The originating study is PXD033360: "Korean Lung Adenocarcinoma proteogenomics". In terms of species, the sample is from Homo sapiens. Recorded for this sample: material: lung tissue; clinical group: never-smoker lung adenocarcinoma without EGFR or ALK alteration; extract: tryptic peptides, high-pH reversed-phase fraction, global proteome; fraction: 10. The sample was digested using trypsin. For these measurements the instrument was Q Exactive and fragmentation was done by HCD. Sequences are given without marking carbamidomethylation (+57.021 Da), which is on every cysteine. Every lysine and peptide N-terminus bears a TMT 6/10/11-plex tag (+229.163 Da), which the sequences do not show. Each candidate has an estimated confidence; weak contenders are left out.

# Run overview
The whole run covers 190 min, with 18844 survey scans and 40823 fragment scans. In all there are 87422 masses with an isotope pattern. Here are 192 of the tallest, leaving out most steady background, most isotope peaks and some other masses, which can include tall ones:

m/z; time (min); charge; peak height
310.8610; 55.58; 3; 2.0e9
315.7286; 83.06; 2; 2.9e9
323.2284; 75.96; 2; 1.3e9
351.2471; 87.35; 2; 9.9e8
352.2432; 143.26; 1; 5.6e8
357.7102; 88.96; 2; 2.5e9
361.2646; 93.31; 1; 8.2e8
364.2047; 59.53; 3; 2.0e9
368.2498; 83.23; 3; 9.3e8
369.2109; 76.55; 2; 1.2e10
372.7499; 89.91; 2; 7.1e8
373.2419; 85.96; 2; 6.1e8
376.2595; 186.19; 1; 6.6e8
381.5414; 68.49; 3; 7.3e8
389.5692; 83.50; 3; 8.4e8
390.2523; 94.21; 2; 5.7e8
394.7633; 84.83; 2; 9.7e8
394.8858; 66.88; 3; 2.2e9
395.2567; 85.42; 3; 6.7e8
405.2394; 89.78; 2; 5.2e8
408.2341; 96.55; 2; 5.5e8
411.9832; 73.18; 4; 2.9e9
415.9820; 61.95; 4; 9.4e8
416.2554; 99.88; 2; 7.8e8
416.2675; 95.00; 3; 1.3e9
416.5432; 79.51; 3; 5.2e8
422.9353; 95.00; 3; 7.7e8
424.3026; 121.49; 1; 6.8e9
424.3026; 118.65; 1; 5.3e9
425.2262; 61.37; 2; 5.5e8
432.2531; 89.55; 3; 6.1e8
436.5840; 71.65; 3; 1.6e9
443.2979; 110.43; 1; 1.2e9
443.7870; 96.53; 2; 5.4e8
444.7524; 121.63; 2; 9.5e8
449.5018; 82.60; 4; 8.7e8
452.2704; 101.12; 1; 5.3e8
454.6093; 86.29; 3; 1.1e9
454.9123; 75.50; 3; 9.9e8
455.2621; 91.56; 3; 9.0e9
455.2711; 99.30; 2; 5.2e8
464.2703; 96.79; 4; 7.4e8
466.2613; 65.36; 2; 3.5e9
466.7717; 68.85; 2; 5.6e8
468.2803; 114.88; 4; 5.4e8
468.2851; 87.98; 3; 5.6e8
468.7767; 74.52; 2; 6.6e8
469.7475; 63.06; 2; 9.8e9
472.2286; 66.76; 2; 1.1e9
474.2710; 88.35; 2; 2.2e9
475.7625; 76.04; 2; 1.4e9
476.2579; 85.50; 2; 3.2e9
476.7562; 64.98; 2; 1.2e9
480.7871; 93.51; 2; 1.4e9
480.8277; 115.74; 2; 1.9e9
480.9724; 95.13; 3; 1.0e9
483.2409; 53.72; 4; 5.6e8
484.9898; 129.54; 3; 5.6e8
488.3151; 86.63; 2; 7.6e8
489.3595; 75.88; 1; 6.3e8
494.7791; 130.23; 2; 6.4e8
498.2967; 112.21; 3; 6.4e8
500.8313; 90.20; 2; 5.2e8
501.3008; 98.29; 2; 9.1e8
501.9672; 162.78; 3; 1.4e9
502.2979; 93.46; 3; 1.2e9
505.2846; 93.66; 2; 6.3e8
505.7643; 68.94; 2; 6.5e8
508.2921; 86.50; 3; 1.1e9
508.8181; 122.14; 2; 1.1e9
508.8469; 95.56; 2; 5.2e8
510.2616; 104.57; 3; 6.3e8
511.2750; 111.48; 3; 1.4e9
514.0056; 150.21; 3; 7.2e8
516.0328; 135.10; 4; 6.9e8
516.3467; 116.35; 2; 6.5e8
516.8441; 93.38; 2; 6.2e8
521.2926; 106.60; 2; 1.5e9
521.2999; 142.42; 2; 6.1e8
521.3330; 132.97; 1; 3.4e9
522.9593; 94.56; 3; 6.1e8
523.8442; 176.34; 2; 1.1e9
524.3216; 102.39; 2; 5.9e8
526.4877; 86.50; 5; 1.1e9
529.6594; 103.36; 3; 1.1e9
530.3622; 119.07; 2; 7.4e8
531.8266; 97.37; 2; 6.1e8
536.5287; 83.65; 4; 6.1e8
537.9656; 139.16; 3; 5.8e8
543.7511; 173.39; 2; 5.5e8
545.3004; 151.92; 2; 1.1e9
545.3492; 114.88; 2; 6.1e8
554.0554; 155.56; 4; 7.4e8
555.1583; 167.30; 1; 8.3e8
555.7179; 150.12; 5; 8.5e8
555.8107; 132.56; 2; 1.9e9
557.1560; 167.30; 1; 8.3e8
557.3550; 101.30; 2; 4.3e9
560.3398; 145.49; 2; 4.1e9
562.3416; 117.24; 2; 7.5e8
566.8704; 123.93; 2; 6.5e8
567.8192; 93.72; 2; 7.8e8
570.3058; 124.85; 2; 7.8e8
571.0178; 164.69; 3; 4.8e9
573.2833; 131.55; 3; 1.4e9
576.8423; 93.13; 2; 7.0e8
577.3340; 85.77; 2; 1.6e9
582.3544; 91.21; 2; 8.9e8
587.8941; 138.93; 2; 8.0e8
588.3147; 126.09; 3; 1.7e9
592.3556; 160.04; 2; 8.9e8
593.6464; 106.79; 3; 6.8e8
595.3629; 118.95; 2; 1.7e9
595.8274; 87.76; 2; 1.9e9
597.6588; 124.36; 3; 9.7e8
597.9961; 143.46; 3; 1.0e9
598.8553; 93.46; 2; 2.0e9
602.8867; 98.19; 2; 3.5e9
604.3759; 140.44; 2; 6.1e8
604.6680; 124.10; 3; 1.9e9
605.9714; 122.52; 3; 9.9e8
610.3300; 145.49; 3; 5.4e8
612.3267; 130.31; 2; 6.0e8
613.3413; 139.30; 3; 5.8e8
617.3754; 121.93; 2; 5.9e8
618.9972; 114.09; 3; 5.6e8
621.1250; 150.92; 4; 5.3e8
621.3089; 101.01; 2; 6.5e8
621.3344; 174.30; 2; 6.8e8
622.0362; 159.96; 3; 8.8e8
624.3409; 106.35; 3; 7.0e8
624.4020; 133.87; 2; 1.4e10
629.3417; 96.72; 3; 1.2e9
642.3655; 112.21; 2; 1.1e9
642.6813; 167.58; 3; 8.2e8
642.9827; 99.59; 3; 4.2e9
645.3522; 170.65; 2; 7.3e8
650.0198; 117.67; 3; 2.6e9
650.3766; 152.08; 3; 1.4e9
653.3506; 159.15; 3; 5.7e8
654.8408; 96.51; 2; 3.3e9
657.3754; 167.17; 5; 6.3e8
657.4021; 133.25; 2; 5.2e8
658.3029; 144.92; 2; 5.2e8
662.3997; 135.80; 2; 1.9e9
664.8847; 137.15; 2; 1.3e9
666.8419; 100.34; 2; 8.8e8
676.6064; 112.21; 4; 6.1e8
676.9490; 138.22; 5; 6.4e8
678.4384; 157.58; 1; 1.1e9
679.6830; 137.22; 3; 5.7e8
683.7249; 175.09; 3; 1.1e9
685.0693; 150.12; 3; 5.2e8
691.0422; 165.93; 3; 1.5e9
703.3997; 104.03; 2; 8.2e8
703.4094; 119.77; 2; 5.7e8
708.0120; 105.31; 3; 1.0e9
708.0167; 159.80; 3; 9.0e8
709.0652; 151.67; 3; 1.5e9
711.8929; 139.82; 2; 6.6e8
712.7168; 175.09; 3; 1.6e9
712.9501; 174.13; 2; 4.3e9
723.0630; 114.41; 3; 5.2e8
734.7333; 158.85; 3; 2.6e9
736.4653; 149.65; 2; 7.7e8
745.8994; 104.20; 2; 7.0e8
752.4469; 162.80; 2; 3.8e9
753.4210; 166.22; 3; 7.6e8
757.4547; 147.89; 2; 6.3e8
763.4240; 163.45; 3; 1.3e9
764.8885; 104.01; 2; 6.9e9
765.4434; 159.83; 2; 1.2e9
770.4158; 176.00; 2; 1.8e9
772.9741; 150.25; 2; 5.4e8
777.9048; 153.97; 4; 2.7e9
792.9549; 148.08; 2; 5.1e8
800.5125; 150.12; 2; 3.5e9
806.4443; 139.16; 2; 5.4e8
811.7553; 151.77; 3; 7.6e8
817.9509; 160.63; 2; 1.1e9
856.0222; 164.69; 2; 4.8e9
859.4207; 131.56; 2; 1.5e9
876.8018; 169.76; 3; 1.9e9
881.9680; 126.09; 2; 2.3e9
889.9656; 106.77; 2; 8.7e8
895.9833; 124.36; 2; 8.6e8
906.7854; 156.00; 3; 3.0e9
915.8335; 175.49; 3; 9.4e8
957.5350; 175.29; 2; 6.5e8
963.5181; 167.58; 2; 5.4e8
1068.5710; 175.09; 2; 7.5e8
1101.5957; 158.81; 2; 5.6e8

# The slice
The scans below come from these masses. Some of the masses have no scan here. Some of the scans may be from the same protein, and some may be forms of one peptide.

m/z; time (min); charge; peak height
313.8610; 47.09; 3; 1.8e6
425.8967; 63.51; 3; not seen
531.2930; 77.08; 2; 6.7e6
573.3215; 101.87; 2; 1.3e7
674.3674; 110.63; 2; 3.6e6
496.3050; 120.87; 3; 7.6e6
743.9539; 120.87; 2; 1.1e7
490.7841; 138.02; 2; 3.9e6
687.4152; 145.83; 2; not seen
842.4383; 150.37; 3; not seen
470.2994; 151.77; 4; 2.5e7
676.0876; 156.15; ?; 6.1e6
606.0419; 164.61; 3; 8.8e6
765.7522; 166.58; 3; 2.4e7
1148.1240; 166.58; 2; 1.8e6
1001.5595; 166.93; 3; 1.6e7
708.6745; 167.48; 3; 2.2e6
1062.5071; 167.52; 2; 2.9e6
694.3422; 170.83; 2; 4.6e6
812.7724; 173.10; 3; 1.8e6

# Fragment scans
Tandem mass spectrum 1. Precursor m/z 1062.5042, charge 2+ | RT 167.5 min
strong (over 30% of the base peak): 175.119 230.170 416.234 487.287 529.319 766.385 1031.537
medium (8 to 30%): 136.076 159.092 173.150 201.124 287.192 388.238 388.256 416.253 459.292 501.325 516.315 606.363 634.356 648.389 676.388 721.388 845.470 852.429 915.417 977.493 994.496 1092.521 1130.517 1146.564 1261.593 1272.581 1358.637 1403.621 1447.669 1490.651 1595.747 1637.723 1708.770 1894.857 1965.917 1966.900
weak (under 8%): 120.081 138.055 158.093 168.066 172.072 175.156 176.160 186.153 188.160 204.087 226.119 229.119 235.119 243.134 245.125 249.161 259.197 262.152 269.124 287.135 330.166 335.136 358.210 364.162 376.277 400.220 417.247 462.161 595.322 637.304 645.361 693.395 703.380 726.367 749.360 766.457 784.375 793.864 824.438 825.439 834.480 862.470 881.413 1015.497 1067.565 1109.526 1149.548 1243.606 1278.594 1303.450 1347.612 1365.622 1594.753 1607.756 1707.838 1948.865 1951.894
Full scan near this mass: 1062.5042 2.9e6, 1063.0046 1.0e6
Best candidate: WAFSMYDLDGNGYISR
Match probability: 0.99
Protein: Hippocalcin-like protein 1 (HPCAL1, P37235) (or a close relative)
Peak assignments:
ion	m/z
immonium F	120.08
immonium Y	136.08
y1-NH3	158.09
immonium W	159.09
int. GN	172.07
y1	175.12
int. IS	201.12
int. DL	229.12
intact tag	230.17
y2-NH3	245.13
y2	262.15
int. NGY	335.14
y3-NH3	358.21
a1	388.26
b1	416.25
a2	459.29
b2	487.29
y5	595.32
a3	606.36
b3	634.36
a4	693.40
b4-H2O	703.38
b4	721.39
y7-NH3	749.36
y7	766.39
a5	824.44
a5 isotope	825.44
b5	852.43
y8	881.41
y9	994.50
b6	1015.50
y10	1109.53
b7	1130.52
b8	1243.61
y11	1272.58
b9	1358.64
y12	1403.62
y13	1490.65
y14	1637.72
y15	1708.77
Likely also present: GELFWDDGESLEVLER (2+), giving b2 416.23, y3 417.25, y4 516.32, b3 529.32, y5 645.36, b4 676.39, y7 845.47, b5 862.47, b6 977.49, y9 1031.54, b7 1092.52, y10 1146.56, b8 1149.55, y11 1261.59, b9 1278.59, b10 1365.62, y12 1447.67, b12 1607.76

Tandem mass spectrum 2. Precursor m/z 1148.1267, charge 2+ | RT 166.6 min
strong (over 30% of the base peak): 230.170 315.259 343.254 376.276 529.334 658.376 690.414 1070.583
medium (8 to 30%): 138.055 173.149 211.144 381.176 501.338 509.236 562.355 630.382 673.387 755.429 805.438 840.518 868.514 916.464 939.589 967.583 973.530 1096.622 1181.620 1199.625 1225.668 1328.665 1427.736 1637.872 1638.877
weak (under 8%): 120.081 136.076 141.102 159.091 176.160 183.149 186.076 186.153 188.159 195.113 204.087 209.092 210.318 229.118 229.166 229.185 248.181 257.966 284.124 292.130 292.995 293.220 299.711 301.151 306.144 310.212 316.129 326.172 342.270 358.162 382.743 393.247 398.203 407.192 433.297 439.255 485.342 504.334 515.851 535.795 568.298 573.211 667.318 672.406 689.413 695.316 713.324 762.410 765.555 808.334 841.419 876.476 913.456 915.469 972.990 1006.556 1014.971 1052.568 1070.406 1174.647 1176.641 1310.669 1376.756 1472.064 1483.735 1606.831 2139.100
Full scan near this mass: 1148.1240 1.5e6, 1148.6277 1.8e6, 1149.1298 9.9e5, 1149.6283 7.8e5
Best candidate: LWEPLVEEPPADQWK
Match probability: 0.99
Protein: NADH dehydrogenase [ubiquinone] 1 alpha subcomplex subunit 5 (NDUFA5, Q16718)
Peak assignments:
ion	m/z
immonium W	159.09
int. PL-CO	183.15
int. PP	195.11
int. PL	211.14
int. VE	229.12
intact tag	230.17
int. PAD	284.12
int. PLV	310.21
a1	315.26
int. WE	316.13
b1	343.25
int. VEE	358.16
y1	376.28
int. PPAD	381.18
int. EPLV	439.26
a2	501.34
int. PPADQ	509.24
b2	529.33
y7++	535.80
y2	562.36
int. PLVEE	568.30
a3	630.38
b3	658.38
y3-H2O	672.41
y3-NH3	673.39
y3	690.41
int. PPADQW	695.32
b4	755.43
y4	805.44
a5	840.52
b5	868.51
y5	876.48
a6	939.59
b6	967.58
y6	973.53
y7-H2O	1052.57
y7	1070.58
b7	1096.62
y8-H2O	1181.62
y8	1199.63
b8	1225.67
y9-H2O	1310.67
y9	1328.67
y10	1427.74
y12	1637.87
y12 isotope	1638.88

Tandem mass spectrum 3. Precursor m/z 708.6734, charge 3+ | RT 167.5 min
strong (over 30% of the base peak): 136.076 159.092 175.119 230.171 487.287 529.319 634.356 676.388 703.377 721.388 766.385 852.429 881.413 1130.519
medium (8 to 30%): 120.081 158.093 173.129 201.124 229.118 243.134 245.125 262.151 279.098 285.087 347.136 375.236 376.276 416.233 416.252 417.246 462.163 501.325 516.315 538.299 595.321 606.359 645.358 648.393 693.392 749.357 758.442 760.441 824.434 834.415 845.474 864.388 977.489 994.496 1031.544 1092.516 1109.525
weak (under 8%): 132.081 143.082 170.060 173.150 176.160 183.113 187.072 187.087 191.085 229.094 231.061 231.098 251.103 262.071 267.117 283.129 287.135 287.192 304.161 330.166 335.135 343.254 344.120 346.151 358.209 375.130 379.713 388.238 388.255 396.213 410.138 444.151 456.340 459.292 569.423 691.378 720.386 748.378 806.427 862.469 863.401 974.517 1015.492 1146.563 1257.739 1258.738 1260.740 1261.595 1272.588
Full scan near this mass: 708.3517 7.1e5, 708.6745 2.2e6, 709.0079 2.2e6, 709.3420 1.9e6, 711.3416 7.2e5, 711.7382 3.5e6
Same neutral mass as scan 1, at another charge and at about the same time. Recurring here: scan 1's y1, y2, y5, y7, y8, y9, y10 and y11.
Best candidate: WAFSMYDLDGNGYISR
Match probability: 0.99
Protein: Hippocalcin-like protein 1 (HPCAL1, P37235) (or a close relative)
Peak assignments:
ion	m/z
immonium F	120.08
immonium Y	136.08
y1-NH3	158.09
immonium W	159.09
int. IS-CO	173.13
y1	175.12
int. IS-H2O	183.11
int. IS	201.12
int. GNG	229.09
int. DL	229.12
intact tag	230.17
y2-NH3	245.13
int. YD-CO	251.10
y2	262.15
int. YD	279.10
int. NGY	335.14
int. DGNG	344.12
y3-NH3	358.21
y3	375.24
a1	388.26
int. MYD	410.14
b1	416.25
a2	459.29
b2	487.29
y4	538.30
y5	595.32
a3	606.36
b3	634.36
a4	693.39
b4-H2O	703.38
b4	721.39
y7-H2O	748.38
y7-NH3	749.36
y7	766.39
a5	824.43
b5-H2O	834.42
b5	852.43
y8-H2O	863.40
y8-NH3	864.39
y8	881.41
y9	994.50
b6	1015.49
y10	1109.53
b7	1130.52
y11	1272.59

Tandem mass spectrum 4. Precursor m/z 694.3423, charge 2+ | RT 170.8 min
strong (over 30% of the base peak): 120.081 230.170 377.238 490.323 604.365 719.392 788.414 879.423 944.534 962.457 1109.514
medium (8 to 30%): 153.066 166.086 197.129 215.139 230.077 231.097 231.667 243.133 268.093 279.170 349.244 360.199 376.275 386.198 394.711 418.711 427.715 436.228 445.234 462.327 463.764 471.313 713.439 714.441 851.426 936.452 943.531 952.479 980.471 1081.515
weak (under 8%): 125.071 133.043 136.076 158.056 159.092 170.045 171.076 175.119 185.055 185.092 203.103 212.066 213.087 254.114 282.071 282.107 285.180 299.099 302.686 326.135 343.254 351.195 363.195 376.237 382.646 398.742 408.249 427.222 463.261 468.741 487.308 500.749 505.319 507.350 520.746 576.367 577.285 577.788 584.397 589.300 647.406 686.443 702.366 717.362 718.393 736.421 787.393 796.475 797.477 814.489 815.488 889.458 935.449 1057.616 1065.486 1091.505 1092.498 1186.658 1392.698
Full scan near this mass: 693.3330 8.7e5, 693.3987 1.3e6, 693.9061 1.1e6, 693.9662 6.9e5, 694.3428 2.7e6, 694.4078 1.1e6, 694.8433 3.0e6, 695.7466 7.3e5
Best candidate: FINDCTELF
Match probability: 0.99
Protein: E3 UFM1-protein ligase 1 (UFL1, O94874)
Peak assignments:
ion	m/z
immonium F	120.08
immonium C(cam)	133.04
y1	166.09
int. TE-CO	203.10
int. TE-H2O	213.09
int. EL-CO	215.14
int. ND	230.08
intact tag	230.17
int. TE	231.10
int. EL	243.13
y2	279.17
a1	349.24
b1	377.24
a2	462.33
b2	490.32
a3	576.37
b3	604.37
b4-NH3	702.37
b4	719.39
a5	851.43
b5	879.42
a6	952.48
b6-H2O	962.46
b6	980.47
a7	1081.52
b7-H2O	1091.51
b7	1109.51

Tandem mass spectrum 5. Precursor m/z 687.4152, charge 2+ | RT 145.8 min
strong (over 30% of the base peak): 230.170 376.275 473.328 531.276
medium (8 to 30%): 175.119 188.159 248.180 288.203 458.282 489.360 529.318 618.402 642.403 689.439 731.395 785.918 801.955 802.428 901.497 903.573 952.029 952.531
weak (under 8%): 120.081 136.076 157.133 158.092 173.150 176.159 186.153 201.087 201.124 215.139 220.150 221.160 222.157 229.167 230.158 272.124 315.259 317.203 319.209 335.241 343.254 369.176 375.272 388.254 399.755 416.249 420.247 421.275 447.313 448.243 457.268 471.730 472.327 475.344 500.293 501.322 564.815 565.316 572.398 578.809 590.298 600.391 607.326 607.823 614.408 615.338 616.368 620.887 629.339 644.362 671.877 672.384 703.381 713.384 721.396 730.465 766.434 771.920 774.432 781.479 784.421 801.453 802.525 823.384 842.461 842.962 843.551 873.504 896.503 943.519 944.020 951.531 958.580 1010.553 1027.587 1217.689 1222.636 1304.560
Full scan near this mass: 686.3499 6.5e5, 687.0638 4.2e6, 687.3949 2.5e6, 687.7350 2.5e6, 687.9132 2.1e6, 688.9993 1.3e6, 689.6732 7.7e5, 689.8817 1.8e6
Best candidate: WDISAVPK
Match probability: 0.99
Protein: Histone-binding protein RBBP4 (RBBP4, Q09028)
Peak assignments:
ion	m/z
intact tag	230.17
y1	376.28
a1	388.25
b1	416.25
y2	473.33
b2	531.28
y3	572.40
a3	616.37
b3	644.36
b4-H2O	713.38
y5	730.47
b4	731.40
a5	774.43
b5-H2O	784.42
b5	802.43
y6	843.55
a6	873.50
b6	901.50
y7	958.58

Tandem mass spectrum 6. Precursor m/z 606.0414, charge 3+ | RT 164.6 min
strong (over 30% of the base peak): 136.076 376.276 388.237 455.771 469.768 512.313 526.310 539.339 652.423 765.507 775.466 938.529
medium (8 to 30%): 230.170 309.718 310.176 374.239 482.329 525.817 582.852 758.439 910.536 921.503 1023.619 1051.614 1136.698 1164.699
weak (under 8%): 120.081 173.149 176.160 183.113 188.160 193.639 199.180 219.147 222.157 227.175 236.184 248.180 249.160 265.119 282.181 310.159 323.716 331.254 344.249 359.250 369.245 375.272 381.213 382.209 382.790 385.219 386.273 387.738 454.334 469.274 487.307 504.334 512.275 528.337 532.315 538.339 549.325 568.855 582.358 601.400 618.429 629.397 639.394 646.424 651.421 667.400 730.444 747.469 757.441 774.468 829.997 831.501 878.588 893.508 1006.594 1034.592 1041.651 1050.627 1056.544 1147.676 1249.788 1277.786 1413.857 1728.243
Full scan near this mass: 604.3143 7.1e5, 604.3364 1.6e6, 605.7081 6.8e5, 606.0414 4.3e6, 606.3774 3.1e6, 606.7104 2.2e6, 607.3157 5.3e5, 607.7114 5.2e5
Best candidate: RLFEYILLYK
Match probability: 0.99
Protein: Mammalian ependymin-related protein 1 (EPDR1, Q9UM22)
Peak assignments:
ion	m/z
immonium F	120.08
immonium Y	136.08
b1++	193.64
int. IL-CO	199.18
int. IL	227.18
intact tag	230.17
b3++	323.72
y1-NH3	359.25
y1	376.28
b1	386.27
b4++	388.24
b5++	469.77
b2-NH3	482.33
b6++	526.31
y2	539.34
b7++	582.85
a3	618.43
b3-NH3	629.40
b8++	639.39
b3	646.42
y3	652.42
a4	747.47
b4-NH3	758.44
y4	765.51
b4	775.47
y5	878.59
a5	910.54
b5-NH3	921.50
b5	938.53
a6	1023.62
b6-NH3	1034.59
y6	1041.65
b6	1051.61
a7	1136.70
b7-NH3	1147.68
b7	1164.70
a8	1249.79
b8	1277.79

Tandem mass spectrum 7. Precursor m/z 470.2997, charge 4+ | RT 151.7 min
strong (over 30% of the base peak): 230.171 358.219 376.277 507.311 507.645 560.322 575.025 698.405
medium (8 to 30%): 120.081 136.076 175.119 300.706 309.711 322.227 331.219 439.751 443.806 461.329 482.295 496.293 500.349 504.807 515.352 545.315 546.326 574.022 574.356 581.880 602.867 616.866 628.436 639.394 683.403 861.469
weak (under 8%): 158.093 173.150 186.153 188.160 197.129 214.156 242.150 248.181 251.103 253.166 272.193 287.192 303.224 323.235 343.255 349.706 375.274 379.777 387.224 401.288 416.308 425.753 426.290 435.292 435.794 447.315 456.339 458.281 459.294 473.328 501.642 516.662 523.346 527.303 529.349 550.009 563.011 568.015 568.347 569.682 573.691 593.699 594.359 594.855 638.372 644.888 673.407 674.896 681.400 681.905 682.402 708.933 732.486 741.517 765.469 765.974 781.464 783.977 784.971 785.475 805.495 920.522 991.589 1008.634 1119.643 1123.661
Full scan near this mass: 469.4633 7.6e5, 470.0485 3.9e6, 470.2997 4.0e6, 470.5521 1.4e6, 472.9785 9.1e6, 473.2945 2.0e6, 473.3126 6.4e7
Best candidate: TLRDYLQLLRK as its M+1 isotope
Match probability: 0.99
Protein: SLC35A4 upstream open reading frame protein (SLC35A4, L0R6Q1)
Peak assignments:
ion	m/z
immonium Y	136.08
int. LQ-CO	214.16
intact tag	230.17
int. LQ	242.15
b3++	300.71
a1	303.22
y3++	323.24
b1	331.22
b4-NH3++	349.71
b4++	358.22
y1	376.28
y4++	379.78
a2	416.31
b2-H2O	426.29
y5-NH3++	435.29
y5-NH3++ isotope	435.79
b5++	439.75
y5++	443.81
b6++	496.29
y6++	500.35
y2-NH3	515.35
b7++	560.32
y7++	581.88
b8++	616.87
y3-NH3	628.44
y8++	639.39
b9++	673.41
b4-NH3	698.41
y9-NH3++	708.93
y4-NH3	741.52
y10-NH3++	765.47
y10-NH3++ isotope	765.97
b5-NH3	861.47
b7	1119.64

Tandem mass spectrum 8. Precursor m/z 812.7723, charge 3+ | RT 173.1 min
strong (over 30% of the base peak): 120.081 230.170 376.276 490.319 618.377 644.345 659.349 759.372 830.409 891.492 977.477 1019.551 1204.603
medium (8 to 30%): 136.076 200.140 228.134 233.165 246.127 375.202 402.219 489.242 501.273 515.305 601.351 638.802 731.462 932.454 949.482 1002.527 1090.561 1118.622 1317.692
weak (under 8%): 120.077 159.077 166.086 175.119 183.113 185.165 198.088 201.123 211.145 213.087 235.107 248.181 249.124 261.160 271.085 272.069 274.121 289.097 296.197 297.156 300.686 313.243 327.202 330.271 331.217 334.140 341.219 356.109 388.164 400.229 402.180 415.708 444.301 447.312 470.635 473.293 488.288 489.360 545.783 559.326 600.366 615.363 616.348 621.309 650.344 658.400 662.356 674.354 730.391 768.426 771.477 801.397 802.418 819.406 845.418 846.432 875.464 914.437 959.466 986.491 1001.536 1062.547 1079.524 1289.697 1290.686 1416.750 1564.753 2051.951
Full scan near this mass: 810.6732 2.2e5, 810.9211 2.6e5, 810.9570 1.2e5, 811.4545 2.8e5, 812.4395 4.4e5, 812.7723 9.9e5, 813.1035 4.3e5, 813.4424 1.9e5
Best candidate: no confident match

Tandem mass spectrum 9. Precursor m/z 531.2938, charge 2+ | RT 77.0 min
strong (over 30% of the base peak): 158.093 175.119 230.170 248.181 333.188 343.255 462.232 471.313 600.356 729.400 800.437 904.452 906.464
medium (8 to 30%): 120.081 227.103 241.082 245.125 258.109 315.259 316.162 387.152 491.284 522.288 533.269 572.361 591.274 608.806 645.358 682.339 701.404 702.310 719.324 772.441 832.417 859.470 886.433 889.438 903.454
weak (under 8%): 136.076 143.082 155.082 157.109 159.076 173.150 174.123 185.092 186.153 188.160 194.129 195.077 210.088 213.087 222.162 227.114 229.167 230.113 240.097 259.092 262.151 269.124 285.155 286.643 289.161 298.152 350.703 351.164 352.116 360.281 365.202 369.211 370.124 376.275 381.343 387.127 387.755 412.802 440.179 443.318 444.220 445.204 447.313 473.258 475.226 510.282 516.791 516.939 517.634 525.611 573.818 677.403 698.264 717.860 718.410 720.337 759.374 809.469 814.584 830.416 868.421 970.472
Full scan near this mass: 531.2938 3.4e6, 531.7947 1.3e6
Best candidate: LQEEASR
Match probability: 0.99
Protein: Nesprin-1 (SYNE1, Q8NF91)
Peak assignments:
ion	m/z
y1-H2O	157.11
y1-NH3	158.09
int. AS	159.08
y1	175.12
int. QE-CO	230.11
intact tag	230.17
int. QE-H2O	240.10
int. EE-H2O	241.08
y2-NH3	245.13
int. QE	258.11
int. EE	259.09
y2	262.15
a1	315.26
y3-NH3	316.16
y3	333.19
b1	343.26
y6-H2O++	351.16
int. QEE	387.15
a2	443.32
y4-H2O	444.22
y4-NH3	445.20
y4	462.23
b2	471.31
p-H2O++	522.29
a3	572.36
y5	591.27
b3	600.36
a4	701.40
y6-NH3	702.31
b4	729.40
a5	772.44
b5	800.44

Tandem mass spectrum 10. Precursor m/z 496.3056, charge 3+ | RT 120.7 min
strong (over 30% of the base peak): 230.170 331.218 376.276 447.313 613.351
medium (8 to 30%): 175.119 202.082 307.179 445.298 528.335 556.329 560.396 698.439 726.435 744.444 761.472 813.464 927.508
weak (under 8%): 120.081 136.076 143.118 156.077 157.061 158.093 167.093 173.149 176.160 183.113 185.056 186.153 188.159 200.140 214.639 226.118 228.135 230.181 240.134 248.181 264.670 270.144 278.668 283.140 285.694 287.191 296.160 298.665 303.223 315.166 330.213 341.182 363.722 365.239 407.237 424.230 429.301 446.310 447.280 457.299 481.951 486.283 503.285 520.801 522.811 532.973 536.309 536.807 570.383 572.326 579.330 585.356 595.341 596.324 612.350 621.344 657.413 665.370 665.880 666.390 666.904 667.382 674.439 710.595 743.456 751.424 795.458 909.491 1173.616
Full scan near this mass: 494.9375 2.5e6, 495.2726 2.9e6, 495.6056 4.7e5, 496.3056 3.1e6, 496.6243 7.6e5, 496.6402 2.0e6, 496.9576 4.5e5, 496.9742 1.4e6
Best candidate: TPQGLSNLAK
Match probability: 0.99
Protein: EKC/KEOPS complex subunit TP53RK (TP53RK, Q96S44)
Peak assignments:
ion	m/z
int. NL-CO	200.14
int. SN	202.08
int. PQ	226.12
int. NL	228.14
intact tag	230.17
int. PQG	283.14
a1	303.22
int. LSN	315.17
b1	331.22
y1	376.28
y2-H2O	429.30
y2	447.31
a3	528.34
b3	556.33
y3	560.40
a4	585.36
b4-H2O	595.34
b4-NH3	596.32
b4	613.35
y4-NH3	657.41
y4	674.44
a5	698.44
b5	726.44
y5-H2O	743.46
y5-NH3	744.44
y5	761.47
b6-H2O	795.46
b6	813.46
b7-H2O	909.49
b7	927.51

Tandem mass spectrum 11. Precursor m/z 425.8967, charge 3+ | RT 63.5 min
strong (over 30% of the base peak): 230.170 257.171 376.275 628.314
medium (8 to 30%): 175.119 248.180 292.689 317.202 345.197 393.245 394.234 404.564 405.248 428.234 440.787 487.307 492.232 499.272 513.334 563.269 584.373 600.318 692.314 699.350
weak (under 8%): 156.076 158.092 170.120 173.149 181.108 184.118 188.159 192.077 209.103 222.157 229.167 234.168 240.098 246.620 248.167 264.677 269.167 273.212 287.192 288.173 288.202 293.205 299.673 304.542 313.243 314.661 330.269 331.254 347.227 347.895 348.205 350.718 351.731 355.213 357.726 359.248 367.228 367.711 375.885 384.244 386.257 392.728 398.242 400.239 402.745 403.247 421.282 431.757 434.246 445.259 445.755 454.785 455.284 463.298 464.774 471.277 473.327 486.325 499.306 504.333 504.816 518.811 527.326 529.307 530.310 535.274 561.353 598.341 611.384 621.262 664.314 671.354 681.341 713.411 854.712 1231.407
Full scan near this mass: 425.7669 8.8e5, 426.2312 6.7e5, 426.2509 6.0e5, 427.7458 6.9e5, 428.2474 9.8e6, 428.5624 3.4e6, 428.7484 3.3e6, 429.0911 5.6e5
Best candidate: DM[Oxidation]AEAHK
Match probability: 0.99
Protein: 26S proteasome non-ATPase regulatory subunit 9 (PSMD9, O00233)
Peak assignments:
ion	m/z
intact tag	230.17
y2++	257.17
y3++	292.69
a1	317.20
b1	345.20
y4-H2O++	348.21
y1-NH3	359.25
y1	376.28
y5++	392.73
p-CH4SO+++	404.56
b2-CH4SO	428.23
b2	492.23
b3-CH4SO	499.27
y2	513.33
a3	535.27
b3	563.27
y3	584.37
b4-CH4SO	628.31
a4	664.31
b4	692.31
b5-CH4SO	699.35
y4	713.41

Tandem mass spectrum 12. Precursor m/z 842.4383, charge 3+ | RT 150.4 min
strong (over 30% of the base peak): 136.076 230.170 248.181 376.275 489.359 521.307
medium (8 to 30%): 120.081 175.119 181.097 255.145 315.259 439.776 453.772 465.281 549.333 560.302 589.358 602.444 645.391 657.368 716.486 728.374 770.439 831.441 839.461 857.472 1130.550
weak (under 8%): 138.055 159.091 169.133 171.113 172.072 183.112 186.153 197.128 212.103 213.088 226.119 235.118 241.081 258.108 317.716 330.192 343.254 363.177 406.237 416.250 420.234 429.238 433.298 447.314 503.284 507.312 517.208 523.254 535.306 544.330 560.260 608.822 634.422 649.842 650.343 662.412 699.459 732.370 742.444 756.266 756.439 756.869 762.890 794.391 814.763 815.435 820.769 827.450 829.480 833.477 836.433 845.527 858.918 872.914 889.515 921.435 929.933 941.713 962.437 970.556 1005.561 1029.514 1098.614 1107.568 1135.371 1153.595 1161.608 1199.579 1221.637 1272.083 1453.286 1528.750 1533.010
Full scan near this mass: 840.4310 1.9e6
Best candidate: YRIPFYM[Oxidation]STDCENLLK as its M+1 isotope
Match probability: 0.99
Protein: MAP/microtubule affinity-regulating kinase 3 (MARK3, P27448) (or a close relative)
Peak assignments:
ion	m/z
immonium F	120.08
immonium Y	136.08
intact tag	230.17
y1	376.28
b5++	453.77
y2	489.36
y6++	503.28
int. CENL	517.21
b6++	535.31
b2	549.33
y3	602.44
b7++	608.82
a3	634.42
b3-NH3	645.39
b3	662.41
y4-NH3	699.46
y4	716.49
b4-NH3	742.44
p-CH4SO+++	820.77
p-NH3+++	836.43
y5	845.53
b5-NH3	889.52
y6	1005.56
y8	1221.64

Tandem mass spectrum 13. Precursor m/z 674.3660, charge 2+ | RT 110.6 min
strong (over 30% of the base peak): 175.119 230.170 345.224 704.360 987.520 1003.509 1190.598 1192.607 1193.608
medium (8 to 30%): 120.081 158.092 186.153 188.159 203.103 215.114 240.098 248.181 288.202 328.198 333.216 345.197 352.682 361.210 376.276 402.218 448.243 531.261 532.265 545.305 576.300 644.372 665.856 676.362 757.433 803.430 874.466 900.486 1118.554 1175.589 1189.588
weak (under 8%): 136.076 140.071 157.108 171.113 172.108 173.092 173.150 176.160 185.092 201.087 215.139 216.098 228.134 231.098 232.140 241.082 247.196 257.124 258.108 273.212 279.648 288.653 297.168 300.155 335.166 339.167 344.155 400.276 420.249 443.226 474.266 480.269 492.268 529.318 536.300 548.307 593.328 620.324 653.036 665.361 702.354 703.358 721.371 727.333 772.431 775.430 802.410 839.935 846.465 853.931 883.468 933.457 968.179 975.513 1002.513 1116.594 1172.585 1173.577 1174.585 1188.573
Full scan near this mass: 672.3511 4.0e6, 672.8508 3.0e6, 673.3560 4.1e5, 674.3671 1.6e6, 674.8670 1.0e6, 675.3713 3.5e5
Best candidate: MSQQVAELGR
Match probability: 0.99
Protein: Nesprin-1 (SYNE1, Q8NF91)
Peak assignments:
ion	m/z
y1-H2O	157.11
y1-NH3	158.09
int. VA	171.11
int. AE-CO	173.09
y1	175.12
int. AE	201.09
y2-NH3	215.11
int. SQ	216.10
int. QV	228.13
intact tag	230.17
y2	232.14
int. QQ	257.12
int. VAE	300.16
y3-NH3	328.20
a1	333.22
int. SQQ	344.16
y3	345.22
b1	361.21
a2	420.25
int. SQQV	443.23
b2	448.24
y4	474.27
y5	545.31
a3	548.31
b3	576.30
y6	644.37
p-H2O++	665.36
p-NH3++	665.86
a4	676.36
b4	704.36
y7	772.43
a5	775.43
b5	803.43
a6	846.47
b6	874.47
y8-NH3	883.47
y8	900.49
a7	975.51
y9	987.52
b7	1003.51
b8	1116.59

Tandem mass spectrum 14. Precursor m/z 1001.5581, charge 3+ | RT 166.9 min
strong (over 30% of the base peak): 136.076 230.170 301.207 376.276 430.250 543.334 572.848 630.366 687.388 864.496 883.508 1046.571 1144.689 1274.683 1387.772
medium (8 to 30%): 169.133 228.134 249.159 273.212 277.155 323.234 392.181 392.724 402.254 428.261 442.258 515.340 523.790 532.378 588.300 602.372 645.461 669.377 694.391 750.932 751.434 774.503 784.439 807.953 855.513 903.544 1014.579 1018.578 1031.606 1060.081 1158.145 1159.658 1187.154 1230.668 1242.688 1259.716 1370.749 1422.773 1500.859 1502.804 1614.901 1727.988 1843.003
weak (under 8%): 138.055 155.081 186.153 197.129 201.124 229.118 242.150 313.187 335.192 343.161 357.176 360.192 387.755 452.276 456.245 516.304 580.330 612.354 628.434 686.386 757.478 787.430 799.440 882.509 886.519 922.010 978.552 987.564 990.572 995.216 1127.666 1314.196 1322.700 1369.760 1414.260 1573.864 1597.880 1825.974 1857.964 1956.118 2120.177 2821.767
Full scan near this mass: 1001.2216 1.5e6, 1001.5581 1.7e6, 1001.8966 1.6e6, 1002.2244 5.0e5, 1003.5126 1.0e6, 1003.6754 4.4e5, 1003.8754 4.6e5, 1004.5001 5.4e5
Best candidate: AELSGPVYLDLNLQDIQEEIRK as its M+1 isotope
Match probability: 0.99
Protein: Nesprin-1 (SYNE1, Q8NF91)
Peak assignments:
ion	m/z
immonium Y	136.08
int. GP	155.08
int. PV-CO	169.13
int. PV	197.13
int. LS	201.12
int. LN	228.13
int. LD	229.12
intact tag	230.17
int. LQ	242.15
int. YL-CO	249.16
a1	273.21
int. YL	277.16
b1	301.21
y3++	323.23
int. DLN	343.16
int. LQD	357.18
int. PVY	360.19
y1	376.28
y4++	387.76
int. YLD	392.18
a2	402.25
b2	430.25
y5++	452.28
int. LDLN	456.25
a3	515.34
y6++	516.30
y2	532.38
b3	543.33
y7++	572.85
int. PVYLD	588.30
a4	602.37
b4-H2O	612.35
y3-NH3	628.43
b4	630.37
y3	645.46
b5-H2O	669.38
b5	687.39
y9++	694.39
y10++	750.93
y10++ isotope	751.43
y4-NH3	757.48
y4	774.50
b6	784.44
y11-NH3++	799.44
y11++	807.95
a7	855.51
y12++	864.50
b7	883.51
y5-NH3	886.52
y5	903.54
y13++	922.01
y14++	978.55
p-H2O+++	995.22
y6-NH3	1014.58
a8	1018.58
y6	1031.61
b8	1046.57
y15++	1060.08
y7-NH3	1127.67
y7	1144.69
y17++	1158.15
b9	1159.66
y8-NH3	1242.69
y8	1259.72
b10	1274.68
b11-H2O	1369.76
y9-NH3	1370.75
b11	1387.77
y10	1500.86
b13-NH3	1597.88
b13	1614.90
y12	1727.99
y13-NH3	1825.97
y13	1843.00
b15	1857.96

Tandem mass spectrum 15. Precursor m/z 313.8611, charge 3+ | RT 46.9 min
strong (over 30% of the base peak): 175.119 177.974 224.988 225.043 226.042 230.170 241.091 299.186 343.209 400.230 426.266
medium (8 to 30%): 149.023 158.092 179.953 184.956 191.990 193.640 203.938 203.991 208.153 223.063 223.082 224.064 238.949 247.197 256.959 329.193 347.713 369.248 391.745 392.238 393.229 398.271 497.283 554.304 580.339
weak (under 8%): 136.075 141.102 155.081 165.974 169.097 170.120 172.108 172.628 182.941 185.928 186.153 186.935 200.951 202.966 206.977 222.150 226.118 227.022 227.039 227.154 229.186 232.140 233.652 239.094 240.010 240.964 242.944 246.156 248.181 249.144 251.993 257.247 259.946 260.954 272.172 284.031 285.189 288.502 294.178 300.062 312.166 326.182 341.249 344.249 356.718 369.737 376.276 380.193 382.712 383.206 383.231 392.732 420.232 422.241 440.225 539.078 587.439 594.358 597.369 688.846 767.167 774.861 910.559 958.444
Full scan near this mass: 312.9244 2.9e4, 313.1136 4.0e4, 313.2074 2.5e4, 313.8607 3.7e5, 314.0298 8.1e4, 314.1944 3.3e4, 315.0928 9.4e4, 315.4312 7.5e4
Best candidate: RGPGPAR
Match probability: 0.99
Protein: Codanin-1 (CDAN1, Q8IWY9) (or a close relative)
Peak assignments:
ion	m/z
y1-NH3	158.09
y3++	172.11
y1	175.12
b1++	193.64
b2++	222.15
int. GPA	226.12
intact tag	230.17
y2	246.16
y5++	249.14
b4++	299.19
y3-NH3	326.18
y3	343.21
b5++	347.71
y4-NH3	383.21
b6++	383.23
y4	400.23
b2-NH3	426.27
y5	497.28
y6	554.30
b4-NH3	580.34
b4	597.37

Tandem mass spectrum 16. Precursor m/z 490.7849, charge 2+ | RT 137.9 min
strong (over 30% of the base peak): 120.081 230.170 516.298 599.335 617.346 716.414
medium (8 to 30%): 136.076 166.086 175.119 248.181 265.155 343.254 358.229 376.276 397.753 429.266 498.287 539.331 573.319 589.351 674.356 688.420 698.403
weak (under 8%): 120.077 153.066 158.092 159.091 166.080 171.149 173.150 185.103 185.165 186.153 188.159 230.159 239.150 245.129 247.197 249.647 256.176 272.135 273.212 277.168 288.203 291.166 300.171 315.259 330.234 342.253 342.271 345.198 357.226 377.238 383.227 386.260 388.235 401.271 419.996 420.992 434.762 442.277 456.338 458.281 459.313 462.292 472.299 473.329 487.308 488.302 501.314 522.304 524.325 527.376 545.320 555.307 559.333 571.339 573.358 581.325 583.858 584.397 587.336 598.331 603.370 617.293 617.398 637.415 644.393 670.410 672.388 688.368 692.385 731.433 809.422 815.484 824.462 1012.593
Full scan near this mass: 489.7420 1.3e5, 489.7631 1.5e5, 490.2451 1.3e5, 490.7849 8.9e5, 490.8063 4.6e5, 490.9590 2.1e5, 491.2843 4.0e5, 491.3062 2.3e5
Best candidate: QASTVVF
Match probability: 0.98
Protein: E3 UFM1-protein ligase 1 (UFL1, O94874)
Peak assignments:
ion	m/z
immonium F	120.08
y1	166.09
intact tag	230.17
y2	265.16
a1	330.23
b1	358.23
a2	401.27
b2	429.27
a3	488.30
b3-H2O	498.29
b3	516.30
a4	589.35
b4-H2O	599.34
b4	617.35
a5	688.42
b5-H2O	698.40
b5	716.41
b6	815.48

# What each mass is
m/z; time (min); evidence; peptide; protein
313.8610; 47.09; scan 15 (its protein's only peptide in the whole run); RGPGPAR; CDAN1 (or a close relative) (rests on one peptide)
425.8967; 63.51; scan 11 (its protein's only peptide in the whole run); DM[Oxidation]AEAHK; PSMD9 (rests on one peptide)
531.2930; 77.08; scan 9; LQEEASR; SYNE1
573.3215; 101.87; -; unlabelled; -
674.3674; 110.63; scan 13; MSQQVAELGR; SYNE1
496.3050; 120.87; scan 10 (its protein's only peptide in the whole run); TPQGLSNLAK; TP53RK (rests on one peptide)
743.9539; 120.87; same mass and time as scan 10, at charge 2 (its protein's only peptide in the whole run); TPQGLSNLAK; TP53RK (rests on one peptide)
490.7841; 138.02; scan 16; QASTVVF; UFL1
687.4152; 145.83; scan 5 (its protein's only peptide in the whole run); WDISAVPK; RBBP4 (rests on one peptide)
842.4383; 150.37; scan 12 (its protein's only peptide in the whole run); YRIPFYM[Oxidation]STDCENLLK as its M+1 isotope; MARK3 (or a close relative) (rests on one peptide)
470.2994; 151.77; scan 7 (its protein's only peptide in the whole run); TLRDYLQLLRK as its M+1 isotope; SLC35A4 (rests on one peptide)
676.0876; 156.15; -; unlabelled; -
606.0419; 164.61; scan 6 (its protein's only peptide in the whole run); RLFEYILLYK; EPDR1 (rests on one peptide)
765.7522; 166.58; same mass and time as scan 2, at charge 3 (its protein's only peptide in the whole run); LWEPLVEEPPADQWK; NDUFA5 (rests on one peptide)
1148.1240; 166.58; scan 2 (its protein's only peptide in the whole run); LWEPLVEEPPADQWK; NDUFA5 (rests on one peptide)
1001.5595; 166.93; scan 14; AELSGPVYLDLNLQDIQEEIRK as its M+1 isotope; SYNE1
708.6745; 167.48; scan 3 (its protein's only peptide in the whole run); WAFSMYDLDGNGYISR; HPCAL1 (or a close relative) (rests on one peptide)
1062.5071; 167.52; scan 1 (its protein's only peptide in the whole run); WAFSMYDLDGNGYISR; HPCAL1 (or a close relative) (rests on one peptide)
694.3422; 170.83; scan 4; FINDCTELF; UFL1
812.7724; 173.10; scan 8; unlabelled; -

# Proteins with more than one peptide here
- Scans 4 and 16: 2 peptides of E3 UFM1-protein ligase 1 (UFL1, O94874). These scans cover residues 352-358 and 368-376 of its 794 residues.
- Scans 9, 13 and 14: 3 peptides of Nesprin-1 (SYNE1, Q8NF91). These scans cover residues 4905-4926, 5602-5611 and 5715-5721 of its 8797 residues.